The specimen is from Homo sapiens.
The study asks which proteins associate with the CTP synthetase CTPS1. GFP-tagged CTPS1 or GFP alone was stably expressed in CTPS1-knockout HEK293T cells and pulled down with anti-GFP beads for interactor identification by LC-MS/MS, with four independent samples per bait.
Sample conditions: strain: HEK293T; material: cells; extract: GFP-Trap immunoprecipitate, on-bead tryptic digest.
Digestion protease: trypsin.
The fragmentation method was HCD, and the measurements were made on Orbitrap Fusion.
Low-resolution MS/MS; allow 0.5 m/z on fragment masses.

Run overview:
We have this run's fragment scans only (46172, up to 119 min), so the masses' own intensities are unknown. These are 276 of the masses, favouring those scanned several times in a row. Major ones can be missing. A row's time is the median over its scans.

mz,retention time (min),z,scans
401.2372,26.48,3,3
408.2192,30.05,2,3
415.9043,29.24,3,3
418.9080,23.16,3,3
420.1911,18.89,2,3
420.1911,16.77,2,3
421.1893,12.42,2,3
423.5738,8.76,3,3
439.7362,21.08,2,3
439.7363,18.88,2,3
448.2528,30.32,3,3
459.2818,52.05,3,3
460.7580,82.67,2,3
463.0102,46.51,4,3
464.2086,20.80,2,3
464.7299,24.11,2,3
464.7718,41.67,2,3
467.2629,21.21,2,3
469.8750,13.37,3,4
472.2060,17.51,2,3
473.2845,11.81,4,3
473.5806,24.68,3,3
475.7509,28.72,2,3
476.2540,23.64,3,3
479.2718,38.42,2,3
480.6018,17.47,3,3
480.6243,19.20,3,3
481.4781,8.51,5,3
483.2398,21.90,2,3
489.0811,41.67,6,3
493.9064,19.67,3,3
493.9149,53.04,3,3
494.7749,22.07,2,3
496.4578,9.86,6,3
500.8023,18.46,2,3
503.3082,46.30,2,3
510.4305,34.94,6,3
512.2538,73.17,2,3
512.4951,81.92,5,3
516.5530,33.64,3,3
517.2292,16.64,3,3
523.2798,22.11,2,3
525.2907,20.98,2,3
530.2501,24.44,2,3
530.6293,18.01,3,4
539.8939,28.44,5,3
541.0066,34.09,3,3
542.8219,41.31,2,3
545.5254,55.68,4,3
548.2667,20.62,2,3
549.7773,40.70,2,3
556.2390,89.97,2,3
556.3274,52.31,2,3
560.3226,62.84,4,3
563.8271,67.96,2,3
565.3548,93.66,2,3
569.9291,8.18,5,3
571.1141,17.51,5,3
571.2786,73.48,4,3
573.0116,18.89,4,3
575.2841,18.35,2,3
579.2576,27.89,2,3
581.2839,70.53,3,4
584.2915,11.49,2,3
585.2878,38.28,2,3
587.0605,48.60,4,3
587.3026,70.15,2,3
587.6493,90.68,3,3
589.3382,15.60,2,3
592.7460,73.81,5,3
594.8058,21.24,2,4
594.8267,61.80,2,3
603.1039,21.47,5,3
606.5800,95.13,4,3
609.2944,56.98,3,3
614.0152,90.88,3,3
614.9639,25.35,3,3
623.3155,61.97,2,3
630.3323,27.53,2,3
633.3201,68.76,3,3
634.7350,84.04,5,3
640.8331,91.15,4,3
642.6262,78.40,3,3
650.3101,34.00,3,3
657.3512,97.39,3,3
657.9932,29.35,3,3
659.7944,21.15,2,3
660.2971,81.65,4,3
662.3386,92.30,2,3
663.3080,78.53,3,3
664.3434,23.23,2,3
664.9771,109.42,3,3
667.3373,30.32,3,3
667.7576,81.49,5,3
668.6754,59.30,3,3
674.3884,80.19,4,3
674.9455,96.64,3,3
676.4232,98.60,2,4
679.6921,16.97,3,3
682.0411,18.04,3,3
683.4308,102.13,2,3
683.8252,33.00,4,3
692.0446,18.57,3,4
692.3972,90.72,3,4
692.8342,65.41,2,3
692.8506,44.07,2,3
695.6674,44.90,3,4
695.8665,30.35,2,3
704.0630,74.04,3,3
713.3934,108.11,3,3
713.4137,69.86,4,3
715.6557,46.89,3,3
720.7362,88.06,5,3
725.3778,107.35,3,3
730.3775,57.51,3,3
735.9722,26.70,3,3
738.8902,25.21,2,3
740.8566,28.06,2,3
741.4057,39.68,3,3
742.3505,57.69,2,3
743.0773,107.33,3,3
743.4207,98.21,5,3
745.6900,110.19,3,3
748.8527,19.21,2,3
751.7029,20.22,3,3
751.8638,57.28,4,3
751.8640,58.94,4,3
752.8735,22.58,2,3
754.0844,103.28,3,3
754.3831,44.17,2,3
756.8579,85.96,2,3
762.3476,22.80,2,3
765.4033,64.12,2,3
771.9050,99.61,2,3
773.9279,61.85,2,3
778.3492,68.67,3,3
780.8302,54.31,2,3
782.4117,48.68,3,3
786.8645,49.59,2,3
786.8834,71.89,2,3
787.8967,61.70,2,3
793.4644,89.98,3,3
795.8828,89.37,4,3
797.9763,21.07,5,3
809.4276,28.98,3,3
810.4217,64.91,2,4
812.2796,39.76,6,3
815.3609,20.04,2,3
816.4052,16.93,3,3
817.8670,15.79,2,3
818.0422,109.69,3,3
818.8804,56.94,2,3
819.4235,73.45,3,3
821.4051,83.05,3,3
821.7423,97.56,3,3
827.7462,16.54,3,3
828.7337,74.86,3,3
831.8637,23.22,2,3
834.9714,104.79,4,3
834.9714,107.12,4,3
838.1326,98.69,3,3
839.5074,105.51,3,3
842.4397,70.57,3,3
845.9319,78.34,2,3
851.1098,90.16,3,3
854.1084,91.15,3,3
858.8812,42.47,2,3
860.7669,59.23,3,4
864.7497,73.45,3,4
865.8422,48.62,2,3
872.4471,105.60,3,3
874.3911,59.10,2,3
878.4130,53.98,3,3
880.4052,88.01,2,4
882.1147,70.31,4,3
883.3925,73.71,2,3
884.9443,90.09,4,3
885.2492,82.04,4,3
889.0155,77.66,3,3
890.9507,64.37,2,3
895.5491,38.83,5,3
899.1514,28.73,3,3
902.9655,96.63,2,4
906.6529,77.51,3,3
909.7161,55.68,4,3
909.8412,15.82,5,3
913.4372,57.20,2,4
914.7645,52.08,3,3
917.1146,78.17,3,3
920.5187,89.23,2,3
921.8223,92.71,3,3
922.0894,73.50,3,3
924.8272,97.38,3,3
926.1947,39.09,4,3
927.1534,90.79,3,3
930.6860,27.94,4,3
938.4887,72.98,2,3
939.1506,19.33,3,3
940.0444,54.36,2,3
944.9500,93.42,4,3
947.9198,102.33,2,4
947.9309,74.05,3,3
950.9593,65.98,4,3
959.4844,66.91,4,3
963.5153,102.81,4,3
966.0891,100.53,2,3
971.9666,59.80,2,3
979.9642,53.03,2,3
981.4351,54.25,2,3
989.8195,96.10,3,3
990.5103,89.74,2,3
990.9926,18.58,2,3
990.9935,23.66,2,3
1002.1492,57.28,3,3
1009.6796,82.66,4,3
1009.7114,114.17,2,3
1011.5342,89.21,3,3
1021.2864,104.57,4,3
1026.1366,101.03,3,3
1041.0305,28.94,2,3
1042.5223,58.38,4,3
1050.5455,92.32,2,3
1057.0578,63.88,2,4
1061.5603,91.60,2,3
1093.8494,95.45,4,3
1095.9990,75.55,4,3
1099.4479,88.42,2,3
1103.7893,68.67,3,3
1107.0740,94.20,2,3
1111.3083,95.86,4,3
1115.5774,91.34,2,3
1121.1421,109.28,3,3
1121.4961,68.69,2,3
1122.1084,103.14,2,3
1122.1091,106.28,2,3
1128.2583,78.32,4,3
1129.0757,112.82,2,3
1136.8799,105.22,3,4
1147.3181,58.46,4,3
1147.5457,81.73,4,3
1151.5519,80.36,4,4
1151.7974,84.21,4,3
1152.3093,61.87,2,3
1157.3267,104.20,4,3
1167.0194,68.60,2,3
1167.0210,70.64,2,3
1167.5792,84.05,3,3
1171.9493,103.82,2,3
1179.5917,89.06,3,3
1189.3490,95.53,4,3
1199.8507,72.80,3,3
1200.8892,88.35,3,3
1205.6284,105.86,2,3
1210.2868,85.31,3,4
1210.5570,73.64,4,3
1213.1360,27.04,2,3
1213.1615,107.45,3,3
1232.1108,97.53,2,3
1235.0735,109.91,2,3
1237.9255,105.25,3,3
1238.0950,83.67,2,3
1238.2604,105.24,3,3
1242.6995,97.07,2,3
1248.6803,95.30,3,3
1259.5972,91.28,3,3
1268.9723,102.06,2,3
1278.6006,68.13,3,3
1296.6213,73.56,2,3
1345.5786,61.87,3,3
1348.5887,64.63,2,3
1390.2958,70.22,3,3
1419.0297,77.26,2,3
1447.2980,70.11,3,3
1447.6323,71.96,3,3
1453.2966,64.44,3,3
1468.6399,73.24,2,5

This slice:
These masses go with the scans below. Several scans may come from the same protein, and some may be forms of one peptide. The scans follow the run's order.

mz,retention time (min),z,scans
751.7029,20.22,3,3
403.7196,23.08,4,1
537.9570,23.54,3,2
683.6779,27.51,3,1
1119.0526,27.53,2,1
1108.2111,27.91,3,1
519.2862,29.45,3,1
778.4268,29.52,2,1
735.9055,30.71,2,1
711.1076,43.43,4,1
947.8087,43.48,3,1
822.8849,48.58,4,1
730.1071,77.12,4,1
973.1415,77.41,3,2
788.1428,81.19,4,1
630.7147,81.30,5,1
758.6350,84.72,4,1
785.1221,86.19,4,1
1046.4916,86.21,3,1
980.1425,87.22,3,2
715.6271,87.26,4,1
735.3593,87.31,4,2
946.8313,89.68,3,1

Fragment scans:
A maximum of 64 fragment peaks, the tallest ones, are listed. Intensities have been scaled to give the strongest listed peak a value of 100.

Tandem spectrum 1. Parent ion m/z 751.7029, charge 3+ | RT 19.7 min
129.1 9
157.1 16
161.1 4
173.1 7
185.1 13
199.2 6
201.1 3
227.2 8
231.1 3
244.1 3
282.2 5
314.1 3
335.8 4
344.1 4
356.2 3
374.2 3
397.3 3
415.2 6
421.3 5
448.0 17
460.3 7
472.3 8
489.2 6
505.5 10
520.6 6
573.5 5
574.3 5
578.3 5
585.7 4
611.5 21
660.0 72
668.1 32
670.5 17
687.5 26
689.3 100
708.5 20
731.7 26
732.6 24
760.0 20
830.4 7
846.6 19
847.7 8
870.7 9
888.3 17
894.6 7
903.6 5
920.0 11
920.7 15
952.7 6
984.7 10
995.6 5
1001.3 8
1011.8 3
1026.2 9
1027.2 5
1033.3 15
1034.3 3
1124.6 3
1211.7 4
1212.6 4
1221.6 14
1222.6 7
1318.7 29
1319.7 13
Ion assignments: y8 = 894.6 | y8^2 = 448.0 | y9^2 = 505.5 | y10 = 1124.6 | y11 = 1221.6 | y11^2 = 611.5 | y12^2 = 668.1 | y15^2 = 846.6 | y16^2 = 920.0 | y17^2 = 984.7 | y18^2 = 1033.3 | y18^3 = 689.3 | b4 = 415.2 | y1-18 = 157.1 | y12-17 = 1318.7 | b4-18 = 397.3 | a2 = 161.1 | y11 13C = 1222.6 | y12-17 13C = 1319.7
Leading candidate: TSPEM[Oxidation]DIQNPDDGARKPIPR (secure)
From: Proliferation marker protein Ki-67 (MKI67, P46013)

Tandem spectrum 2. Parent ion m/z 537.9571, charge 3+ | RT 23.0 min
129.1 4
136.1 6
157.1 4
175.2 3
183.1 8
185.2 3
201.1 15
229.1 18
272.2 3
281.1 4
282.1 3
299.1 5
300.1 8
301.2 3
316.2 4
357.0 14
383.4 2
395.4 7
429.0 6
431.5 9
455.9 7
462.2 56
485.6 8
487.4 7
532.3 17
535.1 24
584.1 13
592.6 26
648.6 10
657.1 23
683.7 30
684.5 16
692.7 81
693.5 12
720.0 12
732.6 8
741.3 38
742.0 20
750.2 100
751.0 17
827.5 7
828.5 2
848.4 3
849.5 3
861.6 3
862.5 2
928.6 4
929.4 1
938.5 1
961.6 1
Ion assignments: y1 = 175.2 | y8^2 = 485.6 | y9^2 = 535.1 | y10^2 = 592.6 | y10^3 = 395.4 | y11^2 = 657.1 | y12^2 = 692.7 | y12^3 = 462.2 | y13^2 = 750.2 | b2 = 229.1 | b3 = 300.1 | y1-18 = 157.1 | a2 = 201.1 | y5^2 or y9^3 = 357.0 | y13-18^2 or y13-17^2 = 741.3 | prec-18^3 = 532.3
Leading candidate: LDAEDVIGSRRQPR (secure)
From: Proliferation marker protein Ki-67 (MKI67, P46013)

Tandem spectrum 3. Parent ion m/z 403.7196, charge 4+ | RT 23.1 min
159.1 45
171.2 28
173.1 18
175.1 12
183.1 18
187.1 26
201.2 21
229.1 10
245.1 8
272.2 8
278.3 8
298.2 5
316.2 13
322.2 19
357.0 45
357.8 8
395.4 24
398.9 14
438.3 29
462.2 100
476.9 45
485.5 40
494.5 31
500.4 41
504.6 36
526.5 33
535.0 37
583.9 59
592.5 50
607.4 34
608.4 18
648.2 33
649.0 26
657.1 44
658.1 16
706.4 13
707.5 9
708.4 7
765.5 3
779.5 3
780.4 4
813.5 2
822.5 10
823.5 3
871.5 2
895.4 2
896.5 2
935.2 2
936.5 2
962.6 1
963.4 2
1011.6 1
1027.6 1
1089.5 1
Same neutral mass as scan 2, at another charge and at about the same time. The peaks in common include scan 2's b2, y1, y8^2, y9^2, y10^2, y10^3, y11^2 and y12^3.
Ion assignments: y1 = 175.1 | y2 = 272.2 | y8^2 = 485.5 | y9^2 = 535.0 | y10^2 = 592.5 | y10^3 = 395.4 | y11^2 = 657.1 | y11^3 = 438.3 | y12^3 = 462.2 | y13^3 = 500.4 | b2 = 229.1 | b6^2 = 322.2 | b8 = 813.5 | a2 = 201.2 | y9^3 or y5^2 = 357.0
Leading candidate: LDAEDVIGSRRQPR (secure)
From: Proliferation marker protein Ki-67 (MKI67, P46013)

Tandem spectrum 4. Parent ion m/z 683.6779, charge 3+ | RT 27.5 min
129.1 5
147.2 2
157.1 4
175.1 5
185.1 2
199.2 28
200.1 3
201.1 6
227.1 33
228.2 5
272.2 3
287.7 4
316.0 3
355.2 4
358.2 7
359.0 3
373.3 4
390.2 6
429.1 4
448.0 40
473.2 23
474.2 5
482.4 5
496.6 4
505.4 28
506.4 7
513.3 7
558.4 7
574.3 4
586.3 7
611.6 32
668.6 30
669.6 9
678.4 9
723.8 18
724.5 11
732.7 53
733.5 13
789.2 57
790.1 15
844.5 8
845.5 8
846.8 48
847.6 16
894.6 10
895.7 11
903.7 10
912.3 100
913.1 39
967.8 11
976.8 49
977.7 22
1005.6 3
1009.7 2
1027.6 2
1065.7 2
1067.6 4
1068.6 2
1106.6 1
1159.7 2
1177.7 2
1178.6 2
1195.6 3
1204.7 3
Relative to scan 1, this peptide measures about 204.08 Da lighter. Recurring here: scan 1's y8, y8^2, y9^2, y11^2 and y15^2.
Ion assignments: y1 = 175.1 | y2 = 272.2 | y4 = 482.4 | y8 = 894.6 | y8^2 = 448.0 | y9 = 1009.7 | y9^2 = 505.4 | y11^2 = 611.6 | y12^2 = 668.6 | y13^2 = 732.7 | y14^2 = 789.2 | y15^2 = 846.8 | y16^2 = 912.3 | y17^2 = 976.8 | b2 = 227.1 | b3 = 358.2 | b4 = 473.2 | b5 = 586.3 | y1-18 = 157.1 | y11-17 = 1204.7 | y17-18^2 = 967.8 | b11-17 = 1195.6 | a2 = 199.2 | y13-18^2 or y13-17^2 = 723.8 | b4 13C = 474.2
Leading candidate: PEMDIQNPDDGARKPIPR (secure)
From: Proliferation marker protein Ki-67 (MKI67, P46013)

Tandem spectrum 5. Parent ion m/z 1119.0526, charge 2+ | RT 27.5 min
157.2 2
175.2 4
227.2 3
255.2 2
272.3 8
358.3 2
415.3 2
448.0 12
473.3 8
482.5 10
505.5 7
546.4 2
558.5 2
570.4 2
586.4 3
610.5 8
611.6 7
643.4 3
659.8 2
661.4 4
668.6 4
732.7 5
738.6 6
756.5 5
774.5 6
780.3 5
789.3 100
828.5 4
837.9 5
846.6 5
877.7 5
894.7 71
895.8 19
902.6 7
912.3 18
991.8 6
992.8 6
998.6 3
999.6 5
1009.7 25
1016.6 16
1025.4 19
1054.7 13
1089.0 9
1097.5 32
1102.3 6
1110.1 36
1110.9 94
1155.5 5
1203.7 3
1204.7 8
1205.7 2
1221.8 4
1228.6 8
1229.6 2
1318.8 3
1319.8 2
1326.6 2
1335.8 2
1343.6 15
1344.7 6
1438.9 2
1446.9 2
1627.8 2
Relative to scan 1, the neutral mass is about 16.00 Da lighter. Recurring here: scan 1's b4, y8, y11, y12^2 and y15^2. Shifted by that mass, divided by the ion's charge: that scan's y16^2 to 912.3, y18^2 to 1025.4.
Ion assignments: y1 = 175.2 | y2 = 272.3 | y4 = 482.5 | y5 = 610.5 | y8 = 894.7 | y9 = 1009.7 | y11 = 1221.8 | y12 = 1335.8 | y12^2 = 668.6 | y13^2 = 732.7 | y14^2 = 789.3 | y15^2 = 846.6 | y16^2 = 912.3 | y18^2 = 1025.4 | b4 = 415.3 | b5 = 546.4 | b6 = 661.4 | b7 = 774.5 | b8 = 902.6 | b9 = 1016.6 | b11 = 1228.6 | b12 = 1343.6 | b15 = 1627.8 | y1-18 = 157.2 | y2-17 = 255.2 | y8-17 = 877.7 | y9-18 = 991.8 | y9-17 = 992.8 | y11-17 = 1204.7 | y12-17 = 1318.8 | y13-17 = 1446.9 | b6-18 = 643.4 | b7-18 = 756.5 | b9-18 = 998.6 | b9-17 = 999.6 | b12-17 = 1326.6 | prec-18^2 = 1110.1 | y8 13C = 895.8 | y11-17 13C = 1205.7 | b11 13C = 1229.6 | y12-17 13C = 1319.8 | b12 13C = 1344.7
Leading candidate: TSPEMDIQNPDDGARKPIPR (secure)
From: Proliferation marker protein Ki-67 (MKI67, P46013)

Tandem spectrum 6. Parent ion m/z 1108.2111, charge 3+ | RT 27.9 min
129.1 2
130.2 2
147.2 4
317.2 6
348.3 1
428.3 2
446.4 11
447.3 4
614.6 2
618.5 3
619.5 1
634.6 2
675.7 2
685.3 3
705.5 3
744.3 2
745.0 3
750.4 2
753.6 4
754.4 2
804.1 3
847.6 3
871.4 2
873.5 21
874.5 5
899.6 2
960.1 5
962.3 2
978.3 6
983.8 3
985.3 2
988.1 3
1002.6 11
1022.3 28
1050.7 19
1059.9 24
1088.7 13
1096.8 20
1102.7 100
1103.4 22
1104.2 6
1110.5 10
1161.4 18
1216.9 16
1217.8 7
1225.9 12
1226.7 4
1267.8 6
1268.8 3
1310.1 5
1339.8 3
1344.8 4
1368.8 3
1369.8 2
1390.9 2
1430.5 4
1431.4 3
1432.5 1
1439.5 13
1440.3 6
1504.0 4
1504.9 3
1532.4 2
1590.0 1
Ion assignments: y1 = 147.2 | y3 = 317.2 | y4 = 446.4 | y6 = 618.5 | y7 = 705.5 | y9 = 873.5 | y10 = 1002.6 | y12 = 1267.8 | y12^2 = 634.6 | y13 = 1368.8 | y14^2 = 753.6 | y16^2 = 847.6 | y19^2 = 983.8 | b18^2 = 978.3 | b20^2 = 1096.8 | b21^2 = 1161.4 | b22^2 = 1225.9 | b27^2 = 1439.5 | b28^2 = 1504.0 | b29^2 = 1532.4 | b10-18 = 1110.5 | b12-18 = 1339.8 | b22-18^2 = 1216.9 | b29^3 or y29^3 = 1022.3 | b30^3 or y30-17^3 = 1059.9 | prec-18^3 = 1102.7 | y4 13C = 447.3 | y6 13C = 619.5 | y9 13C = 874.5 | y12 13C = 1268.8 | y13 13C = 1369.8
Leading candidate: EELSAVERLTQTSGQSTHTHKEPASGDEGIK (secure)
From: Proliferation marker protein Ki-67 (MKI67, P46013)

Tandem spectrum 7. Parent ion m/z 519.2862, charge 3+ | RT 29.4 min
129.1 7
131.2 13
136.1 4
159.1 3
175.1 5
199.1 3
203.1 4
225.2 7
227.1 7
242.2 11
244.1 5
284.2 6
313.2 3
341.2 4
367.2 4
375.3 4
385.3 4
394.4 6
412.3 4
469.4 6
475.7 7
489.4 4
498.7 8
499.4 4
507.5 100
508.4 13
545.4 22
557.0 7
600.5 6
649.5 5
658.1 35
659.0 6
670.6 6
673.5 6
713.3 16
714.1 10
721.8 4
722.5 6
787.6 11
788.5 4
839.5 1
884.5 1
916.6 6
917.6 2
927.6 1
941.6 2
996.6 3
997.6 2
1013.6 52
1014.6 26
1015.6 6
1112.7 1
Ion assignments: y1 = 175.1 | y3 = 375.3 | y5 = 545.4 | y6 = 673.5 | y7 = 787.6 | y7^2 = 394.4 | y8 = 916.6 | y9 = 1013.6 | y9^2 = 507.5 | y10 = 1112.7 | y10^2 = 557.0 | y11^2 = 600.5 | y12^2 = 658.1 | b2 = 242.2 | y9-17 = 996.6 | b2-17 = 225.2 | y9-18^2 or y9-17^2 = 498.7 | y13-18^2 or y13-17^2 = 713.3 | y7 13C = 788.5 | y8 13C = 917.6 | y9-17 13C = 997.6 | y9 13C = 1014.6
Leading candidate: LQDSVPENKGISLR (secure)
From: Proliferation marker protein Ki-67 (MKI67, P46013)

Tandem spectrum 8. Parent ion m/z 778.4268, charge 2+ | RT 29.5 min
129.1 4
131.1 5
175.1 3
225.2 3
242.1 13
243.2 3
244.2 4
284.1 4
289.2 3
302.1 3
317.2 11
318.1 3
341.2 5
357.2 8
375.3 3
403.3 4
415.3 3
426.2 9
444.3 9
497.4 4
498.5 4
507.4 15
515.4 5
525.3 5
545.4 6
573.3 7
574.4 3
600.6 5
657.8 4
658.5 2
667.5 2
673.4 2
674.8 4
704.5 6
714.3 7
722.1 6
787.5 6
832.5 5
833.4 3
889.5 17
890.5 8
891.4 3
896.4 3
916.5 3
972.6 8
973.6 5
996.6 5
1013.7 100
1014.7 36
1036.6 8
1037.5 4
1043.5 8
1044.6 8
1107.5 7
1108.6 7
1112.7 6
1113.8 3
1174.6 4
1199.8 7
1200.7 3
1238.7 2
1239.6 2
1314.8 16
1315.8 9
The same neutral mass as scan 7, at another charge and at about the same time. The peaks in common include scan 7's y3, y5, y6, y7, y8, y9, y9^2 and y10.
Ion assignments: y1 = 175.1 | y3 = 375.3 | y5 = 545.4 | y6 = 673.4 | y7 = 787.5 | y8 = 916.5 | y9 = 1013.7 | y9^2 = 507.4 | y10 = 1112.7 | y11 = 1199.8 | y12 = 1314.8 | b2 = 242.1 | b3 = 357.2 | b4 = 444.3 | y9-17 = 996.6 | b2-17 = 225.2 | b4-18 = 426.2 | b5-18 = 525.3 | a5 = 515.4 | y9 13C = 1014.7 | y10 13C = 1113.8 | y11 13C = 1200.7 | y12 13C = 1315.8
Leading candidate: LQDSVPENKGISLR (secure)
From: Proliferation marker protein Ki-67 (MKI67, P46013)

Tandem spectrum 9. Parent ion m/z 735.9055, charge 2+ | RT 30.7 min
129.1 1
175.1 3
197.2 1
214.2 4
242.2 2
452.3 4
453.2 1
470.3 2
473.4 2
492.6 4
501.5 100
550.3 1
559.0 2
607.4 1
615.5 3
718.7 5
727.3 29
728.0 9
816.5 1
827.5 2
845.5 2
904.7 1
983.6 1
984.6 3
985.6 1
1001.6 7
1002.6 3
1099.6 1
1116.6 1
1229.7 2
Ion assignments: y1 = 175.1 | y10 = 1001.6 | y10^2 = 501.5 | y12^2 = 615.5 | b2 = 242.2 | b4 = 470.3 | y10-18 = 983.6 | y10-17 = 984.6 | y10-18^2 = 492.6 | b4-18 = 452.3 | b5-17 = 550.3 | a2 = 214.2 | prec-18^2 = 727.3 | y10-17 13C = 985.6 | y10 13C = 1002.6
Leading candidate: QILDPAASVTGSRR (probable)
From: Proliferation marker protein Ki-67 (MKI67, P46013)

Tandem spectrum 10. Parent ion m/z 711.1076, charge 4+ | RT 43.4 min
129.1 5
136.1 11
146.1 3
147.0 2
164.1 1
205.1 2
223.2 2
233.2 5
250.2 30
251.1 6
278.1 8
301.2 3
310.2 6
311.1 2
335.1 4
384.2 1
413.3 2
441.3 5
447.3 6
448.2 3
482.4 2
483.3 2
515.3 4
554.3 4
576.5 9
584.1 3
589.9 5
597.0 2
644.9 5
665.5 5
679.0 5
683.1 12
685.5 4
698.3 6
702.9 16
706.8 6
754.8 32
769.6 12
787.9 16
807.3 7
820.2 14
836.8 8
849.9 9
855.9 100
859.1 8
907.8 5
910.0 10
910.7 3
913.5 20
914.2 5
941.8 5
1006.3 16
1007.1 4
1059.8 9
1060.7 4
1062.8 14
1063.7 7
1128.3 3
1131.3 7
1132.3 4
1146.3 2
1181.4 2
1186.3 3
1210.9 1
Ion assignments: y2 = 310.2 | y3 = 447.3 | y9^2 = 576.5 | y11^2 = 698.3 | y13^2 = 769.6 | y14^2 = 820.2 | y16^2 = 941.8 | y17^2 = 1006.3 | y18^2 = 1062.8 | y19^2 = 1131.3 | y19^3 = 754.8 | y23^3 = 910.0 | b2 = 278.1 | b3 = 335.1 | y1-18 = 129.1 | y18-18^3 = 702.9 | a2 = 250.2 | y21^3 or b15-18^2 = 836.8 | prec-18^4 = 706.8 | imm Y = 136.1
Leading candidate: NYGFVHIEDKTAAEDAIRNLHHYK (secure)
From: RNA-binding protein 4 (RBM4, Q9BWF3) (or a close relative)

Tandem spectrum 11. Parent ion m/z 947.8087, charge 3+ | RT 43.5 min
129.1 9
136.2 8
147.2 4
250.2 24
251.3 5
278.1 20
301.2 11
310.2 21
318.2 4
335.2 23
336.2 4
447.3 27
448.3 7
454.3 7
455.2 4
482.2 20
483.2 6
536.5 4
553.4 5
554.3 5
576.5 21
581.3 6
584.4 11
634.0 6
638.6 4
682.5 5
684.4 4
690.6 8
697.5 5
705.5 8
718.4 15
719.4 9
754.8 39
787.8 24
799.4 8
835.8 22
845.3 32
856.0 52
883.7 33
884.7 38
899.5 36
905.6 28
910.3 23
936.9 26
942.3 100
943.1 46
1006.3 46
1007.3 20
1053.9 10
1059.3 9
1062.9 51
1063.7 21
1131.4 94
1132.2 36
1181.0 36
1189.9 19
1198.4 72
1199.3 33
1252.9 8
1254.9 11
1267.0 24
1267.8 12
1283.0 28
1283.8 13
The same neutral mass as scan 10, in a different charge state and at about the same time. The peaks in common include scan 10's b3, y2, y3, y9^2, y17^2, y18^2, y19^2 and y19^3.
Ion assignments: y1 = 147.2 | y2 = 310.2 | y3 = 447.3 | y4 = 584.4 | y5 = 697.5 | y9^2 = 576.5 | y10^2 = 634.0 | y15^2 = 883.7 | y17^2 = 1006.3 | y18^2 = 1062.9 | y19^2 = 1131.4 | y19^3 = 754.8 | y20^2 = 1181.0 | y20^3 = 787.8 | y22^2 = 1283.0 | b2 = 278.1 | b3 = 335.2 | b4 = 482.2 | b5 = 581.3 | b6 = 718.4 | b21^2 = 1198.4 | b21^3 = 799.4 | b23^3 = 899.5 | y1-18 = 129.1 | b3-17 = 318.2 | a2 = 250.2 | a4 = 454.3 | a5 = 553.4 | b22^2 or y10 = 1267.0 | imm Y = 136.2 | y3 13C = 448.3 | b4 13C = 483.2 | b6 13C = 719.4
Leading candidate: NYGFVHIEDKTAAEDAIRNLHHYK (secure)
From: RNA-binding protein 4 (RBM4, Q9BWF3) (or a close relative)

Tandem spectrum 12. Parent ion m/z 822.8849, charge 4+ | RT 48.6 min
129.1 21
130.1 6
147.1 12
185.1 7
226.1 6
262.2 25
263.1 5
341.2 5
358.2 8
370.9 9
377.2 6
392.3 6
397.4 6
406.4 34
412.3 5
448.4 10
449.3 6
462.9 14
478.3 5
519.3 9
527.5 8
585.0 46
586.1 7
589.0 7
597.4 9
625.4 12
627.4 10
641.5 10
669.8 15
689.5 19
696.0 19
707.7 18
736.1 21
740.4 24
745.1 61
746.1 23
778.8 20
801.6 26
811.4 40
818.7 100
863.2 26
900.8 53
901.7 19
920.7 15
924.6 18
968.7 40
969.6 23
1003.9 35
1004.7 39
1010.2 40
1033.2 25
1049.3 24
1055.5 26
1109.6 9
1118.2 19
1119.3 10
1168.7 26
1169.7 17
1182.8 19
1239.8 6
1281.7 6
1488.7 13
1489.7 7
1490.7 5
Ion assignments: y1 = 147.1 | y2 = 262.2 | y3 = 377.2 | y4 = 478.3 | y9 = 1055.5 | y11^2 = 625.4 | y14 = 1488.7 | y18^2 = 968.7 | y19^2 = 1003.9 | y19^3 = 669.8 | y20^3 = 707.7 | y21^2 = 1118.2 | y22^2 = 1182.8 | b7 = 740.4 | b7^2 = 370.9 | b8 = 811.4 | b8^2 = 406.4 | b9 = 924.6 | b9^2 = 462.9 | b10^2 = 527.5 | b11 = 1168.7 | b11^2 = 585.0 | b12 = 1281.7 | b12^2 = 641.5 | b17^2 = 900.8 | y1-18 = 129.1 | b22^3 or y14^2 = 745.1 | b15^2 or b23^3 = 778.8 | b11 13C = 1169.7 | y14 13C = 1489.7
Leading candidate: APRESAQAIEDLAGFKDPAAGHTEESMTDDK selected as M+1 (secure)
From: Proliferation marker protein Ki-67 (MKI67, P46013)

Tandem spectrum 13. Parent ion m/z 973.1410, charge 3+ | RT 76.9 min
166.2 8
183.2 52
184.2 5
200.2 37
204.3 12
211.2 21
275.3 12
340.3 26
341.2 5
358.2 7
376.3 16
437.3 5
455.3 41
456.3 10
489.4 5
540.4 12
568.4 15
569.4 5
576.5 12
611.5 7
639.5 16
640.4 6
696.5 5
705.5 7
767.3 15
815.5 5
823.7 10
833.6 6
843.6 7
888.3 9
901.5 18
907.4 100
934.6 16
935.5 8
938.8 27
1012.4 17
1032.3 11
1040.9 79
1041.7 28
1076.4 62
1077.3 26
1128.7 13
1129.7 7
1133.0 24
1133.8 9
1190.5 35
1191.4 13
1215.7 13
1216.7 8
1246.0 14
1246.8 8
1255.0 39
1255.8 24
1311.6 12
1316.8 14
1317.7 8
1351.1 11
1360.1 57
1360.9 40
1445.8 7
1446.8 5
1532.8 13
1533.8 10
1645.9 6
Ion assignments: y2 = 204.3 | y3 = 275.3 | y4 = 376.3 | y5 = 489.4 | y6 = 576.5 | y7 = 705.5 | y8 = 833.6 | y9 = 934.6 | y11 = 1128.7 | y12 = 1215.7 | y13 = 1316.8 | y14 = 1445.8 | y15 = 1532.8 | y15^2 = 767.3 | y16 = 1645.9 | y16^2 = 823.7 | y17^2 = 888.3 | y18^2 = 938.8 | y19^2 = 1012.4 | y20^2 = 1040.9 | y21^2 = 1076.4 | y22^2 = 1133.0 | y23^2 = 1190.5 | y24^2 = 1255.0 | y25^2 = 1311.6 | y26^2 = 1360.1 | b2 = 200.2 | y4-18 = 358.2 | y8-18 = 815.5 | b2-17 = 183.2 | y9 13C = 935.5 | y11 13C = 1129.7 | y12 13C = 1216.7 | y13 13C = 1317.7 | y14 13C = 1446.8 | y15 13C = 1533.8
Leading candidate: AQPLEDLAGFTELSETSGHTQESLTAGK (secure)
From: Proliferation marker protein Ki-67 (MKI67, P46013)

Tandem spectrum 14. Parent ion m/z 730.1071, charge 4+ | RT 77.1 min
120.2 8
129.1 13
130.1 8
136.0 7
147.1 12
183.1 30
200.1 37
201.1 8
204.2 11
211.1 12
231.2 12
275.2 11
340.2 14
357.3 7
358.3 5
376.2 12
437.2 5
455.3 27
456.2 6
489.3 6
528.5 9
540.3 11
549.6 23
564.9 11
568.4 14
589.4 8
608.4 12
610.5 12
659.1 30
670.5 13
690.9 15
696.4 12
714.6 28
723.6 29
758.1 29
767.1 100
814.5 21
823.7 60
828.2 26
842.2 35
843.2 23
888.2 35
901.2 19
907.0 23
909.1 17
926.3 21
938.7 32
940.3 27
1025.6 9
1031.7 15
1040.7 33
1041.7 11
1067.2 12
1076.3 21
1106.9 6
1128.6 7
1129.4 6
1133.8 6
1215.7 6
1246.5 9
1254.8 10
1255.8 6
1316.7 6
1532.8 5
Same neutral mass as scan 13, in a different charge state and at about the same time. Recurring here: scan 13's y15, y15^2, y16^2, y17^2, y18^2, y20^2, y21^2 and y24^2.
Ion assignments: y1 = 147.1 | y2 = 204.2 | y3 = 275.2 | y4 = 376.2 | y5 = 489.3 | y11 = 1128.6 | y11^2 = 564.9 | y12 = 1215.7 | y12^2 = 608.4 | y13 = 1316.7 | y13^2 = 659.1 | y14^2 = 723.6 | y15 = 1532.8 | y15^2 = 767.1 | y16^2 = 823.7 | y16^3 = 549.6 | y17^2 = 888.2 | y18^2 = 938.7 | y20^2 = 1040.7 | y21^2 = 1076.3 | y24^2 = 1254.8 | y26^3 = 907.0 | b2 = 200.1 | b21^2 = 1106.9 | y1-18 = 129.1 | y14-18^2 = 714.6 | y15-18^2 = 758.1 | y16-18^2 = 814.5 | y21-18^2 = 1067.2 | b2-17 = 183.1 | b10-17 = 1025.6 | imm F = 120.2 | y11 13C = 1129.4
Leading candidate: AQPLEDLAGFTELSETSGHTQESLTAGK (secure)
From: Proliferation marker protein Ki-67 (MKI67, P46013)

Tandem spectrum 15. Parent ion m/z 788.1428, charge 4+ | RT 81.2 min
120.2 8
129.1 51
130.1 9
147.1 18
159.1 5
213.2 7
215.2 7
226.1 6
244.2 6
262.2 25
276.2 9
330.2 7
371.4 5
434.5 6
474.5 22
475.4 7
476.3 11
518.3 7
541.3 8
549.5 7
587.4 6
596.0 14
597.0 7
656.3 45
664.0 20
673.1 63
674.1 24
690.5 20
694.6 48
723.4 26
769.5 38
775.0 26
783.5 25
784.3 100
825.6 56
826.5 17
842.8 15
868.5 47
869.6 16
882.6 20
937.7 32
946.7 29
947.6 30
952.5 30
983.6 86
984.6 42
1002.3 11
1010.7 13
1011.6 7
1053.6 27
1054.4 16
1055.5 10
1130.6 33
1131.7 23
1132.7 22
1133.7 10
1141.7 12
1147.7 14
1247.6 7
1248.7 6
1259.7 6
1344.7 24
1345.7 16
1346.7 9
Ion assignments: y1 = 147.1 | y2 = 262.2 | y4 = 476.3 | y8 = 952.5 | y9 = 1053.6 | y10^2 = 596.0 | y12 = 1344.7 | y12^2 = 673.1 | y15^2 = 825.6 | y17^2 = 946.7 | y18^2 = 1010.7 | y19^3 = 723.4 | y20^2 = 1141.7 | b5 = 541.3 | b6 = 656.3 | b7 = 769.5 | b8 = 868.5 | b9 = 983.6 | b10 = 1130.6 | y1-18 = 129.1 | y2-18 = 244.2 | y17-18^2 = 937.7 | b12^2 or y6 = 694.6 | imm F = 120.2 | b8 13C = 869.6 | b9 13C = 984.6 | y9 13C = 1054.4 | b10 13C = 1131.7 | y12 13C = 1345.7
Leading candidate: ARALEDLVDFKELFSAPGHTEESMTIDK (secure)
From: Proliferation marker protein Ki-67 (MKI67, P46013)

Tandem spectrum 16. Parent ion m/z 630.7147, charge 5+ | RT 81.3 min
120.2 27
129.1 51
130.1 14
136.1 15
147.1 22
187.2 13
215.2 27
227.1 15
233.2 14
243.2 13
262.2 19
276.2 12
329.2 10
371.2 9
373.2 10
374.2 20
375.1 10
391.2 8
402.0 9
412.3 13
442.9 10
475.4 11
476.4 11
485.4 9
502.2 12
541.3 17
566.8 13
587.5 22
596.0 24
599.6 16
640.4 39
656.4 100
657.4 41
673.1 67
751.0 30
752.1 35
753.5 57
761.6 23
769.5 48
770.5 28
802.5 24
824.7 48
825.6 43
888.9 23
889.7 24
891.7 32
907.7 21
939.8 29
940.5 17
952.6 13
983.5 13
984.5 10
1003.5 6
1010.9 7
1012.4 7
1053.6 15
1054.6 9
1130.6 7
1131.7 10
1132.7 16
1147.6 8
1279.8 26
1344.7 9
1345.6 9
The same neutral mass as scan 15, at another charge and at about the same time. The peaks in common include scan 15's y1, y2, y4, y9, y10^2, y12, y12^2 and y18^2.
Ion assignments: y1 = 147.1 | y2 = 262.2 | y4 = 476.4 | y9 = 1053.6 | y10^2 = 596.0 | y12 = 1344.7 | y12^2 = 673.1 | y14^2 = 752.1 | y18^2 = 1010.9 | y20^3 = 761.6 | b4 = 412.3 | b5 = 541.3 | b6 = 656.4 | b7 = 769.5 | b9 = 983.5 | b10 = 1130.6 | b13^2 = 751.0 | b14^2 = 824.7 | y1-18 = 129.1 | y20-18^2 = 1132.7 | imm F = 120.2 | b6 13C = 657.4 | b7 13C = 770.5 | b9 13C = 984.5 | y9 13C = 1054.6
Leading candidate: ARALEDLVDFKELFSAPGHTEESMTIDK (secure)
From: Proliferation marker protein Ki-67 (MKI67, P46013)

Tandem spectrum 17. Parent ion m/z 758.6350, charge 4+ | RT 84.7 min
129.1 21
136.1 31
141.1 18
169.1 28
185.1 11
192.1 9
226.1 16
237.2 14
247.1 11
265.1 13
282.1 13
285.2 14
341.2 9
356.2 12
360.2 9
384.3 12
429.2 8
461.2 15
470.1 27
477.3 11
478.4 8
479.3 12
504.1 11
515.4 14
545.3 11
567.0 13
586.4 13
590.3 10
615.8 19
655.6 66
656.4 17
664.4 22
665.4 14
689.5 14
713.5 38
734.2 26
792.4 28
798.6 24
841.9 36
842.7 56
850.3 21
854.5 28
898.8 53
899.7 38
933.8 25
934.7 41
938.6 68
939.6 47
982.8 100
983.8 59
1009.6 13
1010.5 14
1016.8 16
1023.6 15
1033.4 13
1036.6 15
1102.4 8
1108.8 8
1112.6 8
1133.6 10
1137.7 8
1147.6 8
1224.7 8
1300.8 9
Ion assignments: y5 = 664.4 | y6 = 792.4 | y9 = 1133.6 | y12^2 = 734.2 | y13^2 = 798.6 | y14^2 = 841.9 | y15^2 = 898.8 | y17^2 = 982.8 | y17^3 = 655.6 | y18^2 = 1033.4 | y18^3 = 689.5 | b2 = 265.1 | b4 = 479.3 | b7 = 854.5 | b2-18 = 247.1 | b3-18 = 360.2 | a2 = 237.2 | a10 = 1137.7 | b4-18 or y7^2 = 461.2 | imm Y = 136.1
Leading candidate: YTLTMEDLTPALSEYGINVKKPHYFT (secure)
From: Transcription initiation factor TFIID subunit 10 (TAF10, Q12962)

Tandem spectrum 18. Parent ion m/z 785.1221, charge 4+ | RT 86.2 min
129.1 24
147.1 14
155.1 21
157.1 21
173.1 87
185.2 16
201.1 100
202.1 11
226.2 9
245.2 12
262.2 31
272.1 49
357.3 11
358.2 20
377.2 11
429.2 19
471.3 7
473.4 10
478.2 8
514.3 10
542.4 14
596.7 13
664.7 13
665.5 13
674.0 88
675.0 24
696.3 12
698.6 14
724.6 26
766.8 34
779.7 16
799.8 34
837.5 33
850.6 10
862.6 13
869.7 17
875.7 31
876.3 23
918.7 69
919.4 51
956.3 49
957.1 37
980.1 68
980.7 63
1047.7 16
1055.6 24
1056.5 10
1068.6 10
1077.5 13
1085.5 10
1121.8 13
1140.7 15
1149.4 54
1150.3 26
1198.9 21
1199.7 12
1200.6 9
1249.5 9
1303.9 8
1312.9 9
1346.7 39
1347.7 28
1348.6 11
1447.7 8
Ion assignments: y1 = 147.1 | y2 = 262.2 | y3 = 377.2 | y4 = 478.2 | y6 = 696.3 | y9 = 1055.6 | y10^2 = 596.7 | y11 = 1249.5 | y12 = 1346.7 | y12^2 = 674.0 | y13 = 1447.7 | y18^3 = 698.6 | y20^2 = 1149.4 | y20^3 = 766.8 | y21^2 = 1198.9 | y21^3 = 799.8 | y23^2 = 1312.9 | y23^3 = 875.7 | y25^3 = 956.3 | y26^3 = 980.1 | b2 = 201.1 | b3 = 272.1 | b5 = 514.3 | y1-18 = 129.1 | y2-17 = 245.2 | a2 = 173.1 | a4 = 357.3 | y13^2 or b7-18 = 724.6 | y16^2 or y24^3 = 918.7 | y9 13C = 1056.5 | y12 13C = 1347.7
Leading candidate: AEALEDLVGFKELFQTPGHTEESMTDDK (secure)
From: Proliferation marker protein Ki-67 (MKI67, P46013)

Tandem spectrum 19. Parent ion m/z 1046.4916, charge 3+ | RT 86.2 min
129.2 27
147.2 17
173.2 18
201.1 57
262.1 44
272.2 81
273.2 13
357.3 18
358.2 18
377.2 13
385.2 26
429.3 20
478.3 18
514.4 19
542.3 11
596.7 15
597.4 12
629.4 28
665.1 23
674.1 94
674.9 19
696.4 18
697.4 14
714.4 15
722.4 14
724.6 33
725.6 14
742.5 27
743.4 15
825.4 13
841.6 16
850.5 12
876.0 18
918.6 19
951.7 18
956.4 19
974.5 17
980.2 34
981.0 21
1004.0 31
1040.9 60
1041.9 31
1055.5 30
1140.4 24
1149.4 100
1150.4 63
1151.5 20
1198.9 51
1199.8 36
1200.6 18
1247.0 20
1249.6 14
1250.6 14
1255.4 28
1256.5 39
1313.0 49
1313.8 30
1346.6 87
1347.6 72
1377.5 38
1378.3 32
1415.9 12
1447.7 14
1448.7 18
Same neutral mass as scan 18, in a different charge state and at about the same time. The peaks in common include scan 18's y12, y12^2, y13, y20^2, y21^2, y23^2, y25^3 and y26^3.
Ion assignments: y1 = 147.2 | y2 = 262.1 | y3 = 377.2 | y4 = 478.3 | y6 = 696.4 | y7 = 825.4 | y9 = 1055.5 | y11 = 1249.6 | y12 = 1346.6 | y12^2 = 674.1 | y13 = 1447.7 | y13^2 = 724.6 | y16^2 = 918.6 | y20^2 = 1149.4 | y21^2 = 1198.9 | y22^2 = 1255.4 | y23^2 = 1313.0 | y24^2 = 1377.5 | y25^3 = 956.4 | y26^3 = 980.2 | b2 = 201.1 | b3 = 272.2 | b4 = 385.2 | b5 = 514.4 | b6 = 629.4 | b7 = 742.5 | b8 = 841.6 | b13 = 1415.9 | y1-18 = 129.2 | a2 = 173.2 | a4 = 357.3 | a7 = 714.4 | prec-18^3 = 1040.9 | b7 13C = 743.4 | y11 13C = 1250.6 | y12 13C = 1347.6
Leading candidate: AEALEDLVGFKELFQTPGHTEESMTDDK (secure)
From: Proliferation marker protein Ki-67 (MKI67, P46013)

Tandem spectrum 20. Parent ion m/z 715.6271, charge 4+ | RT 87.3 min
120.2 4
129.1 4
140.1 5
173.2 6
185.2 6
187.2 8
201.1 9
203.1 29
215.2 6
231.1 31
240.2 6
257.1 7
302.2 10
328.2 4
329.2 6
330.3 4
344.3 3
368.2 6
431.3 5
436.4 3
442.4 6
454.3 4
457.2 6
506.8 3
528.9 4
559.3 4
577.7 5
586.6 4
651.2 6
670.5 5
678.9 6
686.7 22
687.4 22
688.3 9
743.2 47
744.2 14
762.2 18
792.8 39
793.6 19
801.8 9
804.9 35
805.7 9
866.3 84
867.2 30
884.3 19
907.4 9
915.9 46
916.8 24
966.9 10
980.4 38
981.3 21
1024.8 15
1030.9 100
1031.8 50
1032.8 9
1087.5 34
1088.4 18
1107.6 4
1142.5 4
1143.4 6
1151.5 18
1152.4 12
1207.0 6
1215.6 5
Ion assignments: y9^2 = 586.6 | y10^2 = 651.2 | y11^2 = 686.7 | y12^2 = 743.2 | y13^2 = 792.8 | y13^3 = 528.9 | y14^2 = 866.3 | y15^2 = 915.9 | y16^2 = 980.4 | y17^2 = 1030.9 | y18^2 = 1087.5 | y19^2 = 1151.5 | y20^2 = 1215.6 | b2 = 231.1 | b3 = 302.2 | b4 = 431.3 | b5 = 559.3 | y1-18 = 129.1 | b6-17 = 670.5 | a2 = 203.1 | imm F = 120.2
Leading candidate: TEAEQQITEVFVLAERIEINRNEK (secure)
From: Proliferation marker protein Ki-67 (MKI67, P46013)

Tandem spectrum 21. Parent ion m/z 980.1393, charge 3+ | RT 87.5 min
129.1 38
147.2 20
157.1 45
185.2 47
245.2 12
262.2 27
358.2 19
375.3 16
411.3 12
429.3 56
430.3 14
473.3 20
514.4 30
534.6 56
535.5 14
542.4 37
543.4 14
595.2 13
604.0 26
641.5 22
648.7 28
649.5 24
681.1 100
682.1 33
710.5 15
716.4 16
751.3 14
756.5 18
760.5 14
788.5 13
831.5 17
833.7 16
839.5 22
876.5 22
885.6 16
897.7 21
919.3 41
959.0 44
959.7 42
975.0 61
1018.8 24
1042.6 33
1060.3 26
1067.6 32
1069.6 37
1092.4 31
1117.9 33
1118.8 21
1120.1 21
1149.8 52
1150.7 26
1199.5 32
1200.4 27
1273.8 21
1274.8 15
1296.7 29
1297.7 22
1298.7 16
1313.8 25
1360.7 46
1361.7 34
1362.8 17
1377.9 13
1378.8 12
Ion assignments: y1 = 147.2 | y2 = 262.2 | y3 = 375.3 | y6 = 710.5 | y7 = 839.5 | y9 = 1069.6 | y10^2 = 604.0 | y12 = 1360.7 | y12^2 = 681.1 | y13^2 = 716.4 | y15^2 = 833.7 | y18^2 = 1018.8 | y19^2 = 1092.4 | y20^2 = 1149.8 | y21^2 = 1199.5 | y24^2 = 1377.9 | b2 = 185.2 | b4 = 429.3 | b5 = 542.4 | b6 = 641.5 | b7 = 756.5 | y1-18 = 129.1 | y2-17 = 245.2 | y3-17 = 358.2 | b4-18 = 411.3 | a2 = 157.1 | a5 = 514.4 | b11 or b23-18^2 = 1273.8 | b4 13C = 430.3 | b5 13C = 543.4 | y12 13C = 1361.7
Leading candidate: ALEDLVDFKELFSAPGHTEESM[Oxidation]TIDK (secure)
From: Proliferation marker protein Ki-67 (MKI67, P46013)

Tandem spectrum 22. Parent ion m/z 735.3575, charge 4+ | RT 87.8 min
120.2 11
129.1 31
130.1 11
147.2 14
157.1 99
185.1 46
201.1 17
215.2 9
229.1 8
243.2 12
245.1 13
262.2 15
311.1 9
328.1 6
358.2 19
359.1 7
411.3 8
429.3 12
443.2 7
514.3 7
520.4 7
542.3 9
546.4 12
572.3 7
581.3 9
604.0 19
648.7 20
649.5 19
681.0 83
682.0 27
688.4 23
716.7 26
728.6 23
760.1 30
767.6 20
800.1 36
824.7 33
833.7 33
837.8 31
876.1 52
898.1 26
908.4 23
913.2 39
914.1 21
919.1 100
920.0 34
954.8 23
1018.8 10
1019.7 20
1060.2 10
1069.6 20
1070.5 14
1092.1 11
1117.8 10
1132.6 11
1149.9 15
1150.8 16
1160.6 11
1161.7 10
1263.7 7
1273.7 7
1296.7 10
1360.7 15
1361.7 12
Same neutral mass as scan 21, in a different charge state and at about the same time. Shared peaks include scan 21's y9, y10^2, y12, y12^2, y13^2, y15^2, y18^2 and y19^2.
Ion assignments: y1 = 147.2 | y2 = 262.2 | y9 = 1069.6 | y10^2 = 604.0 | y11 = 1263.7 | y12 = 1360.7 | y12^2 = 681.0 | y13^2 = 716.7 | y14^2 = 760.1 | y15^2 = 833.7 | y17^2 = 954.8 | y18^2 = 1018.8 | y19^2 = 1092.1 | y19^3 = 728.6 | y21^3 = 800.1 | y23^3 = 876.1 | y24^3 = 919.1 | b2 = 185.1 | b4 = 429.3 | b5 = 542.3 | b10 = 1160.6 | b11 = 1273.7 | y1-18 = 129.1 | y2-17 = 245.1 | y3-17 = 358.2 | b4-18 = 411.3 | a2 = 157.1 | a5 = 514.3 | a10 = 1132.6 | y20^2 or b21-18^2 = 1149.9 | imm F = 120.2 | y9 13C = 1070.5 | y12 13C = 1361.7
Leading candidate: ALEDLVDFKELFSAPGHTEESM[Oxidation]TIDK (secure)
From: Proliferation marker protein Ki-67 (MKI67, P46013)

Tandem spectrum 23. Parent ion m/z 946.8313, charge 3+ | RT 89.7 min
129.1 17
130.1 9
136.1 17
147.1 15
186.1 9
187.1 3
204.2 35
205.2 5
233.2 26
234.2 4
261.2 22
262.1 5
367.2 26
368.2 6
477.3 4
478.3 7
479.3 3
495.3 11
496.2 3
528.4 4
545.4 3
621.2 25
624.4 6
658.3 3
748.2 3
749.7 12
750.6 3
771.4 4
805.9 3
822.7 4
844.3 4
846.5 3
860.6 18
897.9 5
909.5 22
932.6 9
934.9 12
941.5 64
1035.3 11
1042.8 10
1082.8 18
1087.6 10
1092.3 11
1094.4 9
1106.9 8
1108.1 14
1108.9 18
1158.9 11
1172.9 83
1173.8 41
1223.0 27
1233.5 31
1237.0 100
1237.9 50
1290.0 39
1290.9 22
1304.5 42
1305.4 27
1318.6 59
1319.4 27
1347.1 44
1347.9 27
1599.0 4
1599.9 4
Ion assignments: y1 = 147.1 | y2 = 204.2 | y3 = 367.2 | y4 = 495.3 | y5 = 624.4 | y6 = 771.4 | y10^2 = 621.2 | y12^2 = 749.7 | y17^2 = 1042.8 | y21^2 = 1233.5 | y21^3 = 822.7 | y22^2 = 1290.0 | y22^3 = 860.6 | y23^3 = 909.5 | b2 = 261.2 | b5 = 545.4 | b6 = 658.3 | b14 = 1599.0 | b16^2 = 934.9 | b19^2 = 1108.1 | b20^2 = 1172.9 | b21^2 = 1237.0 | b22^2 = 1318.6 | b23^2 = 1347.1 | y1-18 = 129.1 | y2-18 = 186.1 | y4-18 = 477.3 | y4-17 = 478.3 | b5-17 = 528.4 | a2 = 233.2 | imm Y = 136.1 | y3 13C = 368.2 | y4-17 13C = 479.3 | y4 13C = 496.2 | b14 13C = 1599.9
Leading candidate: LFIGNLPREATEQEIRSLFEQYGK (secure)
From: RNA-binding protein 4 (RBM4, Q9BWF3) (or a close relative)

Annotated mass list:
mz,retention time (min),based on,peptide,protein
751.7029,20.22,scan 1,TSPEM[Oxidation]DIQNPDDGARKPIPR,MKI67
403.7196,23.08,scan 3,LDAEDVIGSRRQPR,MKI67
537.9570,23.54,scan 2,LDAEDVIGSRRQPR,MKI67
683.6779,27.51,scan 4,PEMDIQNPDDGARKPIPR,MKI67
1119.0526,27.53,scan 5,TSPEMDIQNPDDGARKPIPR,MKI67
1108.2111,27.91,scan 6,EELSAVERLTQTSGQSTHTHKEPASGDEGIK,MKI67
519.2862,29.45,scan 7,LQDSVPENKGISLR,MKI67
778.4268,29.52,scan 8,LQDSVPENKGISLR,MKI67
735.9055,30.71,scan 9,QILDPAASVTGSRR,MKI67
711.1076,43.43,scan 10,NYGFVHIEDKTAAEDAIRNLHHYK,RBM4 (or a close relative)
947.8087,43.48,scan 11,NYGFVHIEDKTAAEDAIRNLHHYK,RBM4 (or a close relative)
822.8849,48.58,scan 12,APRESAQAIEDLAGFKDPAAGHTEESMTDDK selected as M+1,MKI67
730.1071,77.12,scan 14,AQPLEDLAGFTELSETSGHTQESLTAGK,MKI67
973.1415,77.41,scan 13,AQPLEDLAGFTELSETSGHTQESLTAGK,MKI67
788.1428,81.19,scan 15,ARALEDLVDFKELFSAPGHTEESMTIDK,MKI67
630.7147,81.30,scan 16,ARALEDLVDFKELFSAPGHTEESMTIDK,MKI67
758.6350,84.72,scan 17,YTLTMEDLTPALSEYGINVKKPHYFT,TAF10
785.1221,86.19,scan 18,AEALEDLVGFKELFQTPGHTEESMTDDK,MKI67
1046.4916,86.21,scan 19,AEALEDLVGFKELFQTPGHTEESMTDDK,MKI67
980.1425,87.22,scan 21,ALEDLVDFKELFSAPGHTEESM[Oxidation]TIDK,MKI67
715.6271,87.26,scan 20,TEAEQQITEVFVLAERIEINRNEK,MKI67
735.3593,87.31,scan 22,ALEDLVDFKELFSAPGHTEESM[Oxidation]TIDK,MKI67
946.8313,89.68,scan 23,LFIGNLPREATEQEIRSLFEQYGK,RBM4 (or a close relative)

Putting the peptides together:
- Scans 1, 2, 3, 4, 5, 6, 7, 8, 9, 12, 13, 14, 15, 16, 18, 19, 20, 21 and 22: 12 peptides of Proliferation marker protein Ki-67 (MKI67, P46013). These scans cover residues 2431-2458, 2531-2544, 2553-2580, 2614-2644, 2673-2700, 2789-2819, 2893-2906, 3079-3092, 3099-3122 and 3127-3146 of its 3256 residues.
- Scans 10, 11 and 23: 2 peptides of RNA-binding protein 4 (RBM4, Q9BWF3). These scans cover residues 4-27 and 36-59 of its 364 residues. Each could also come from a close relative.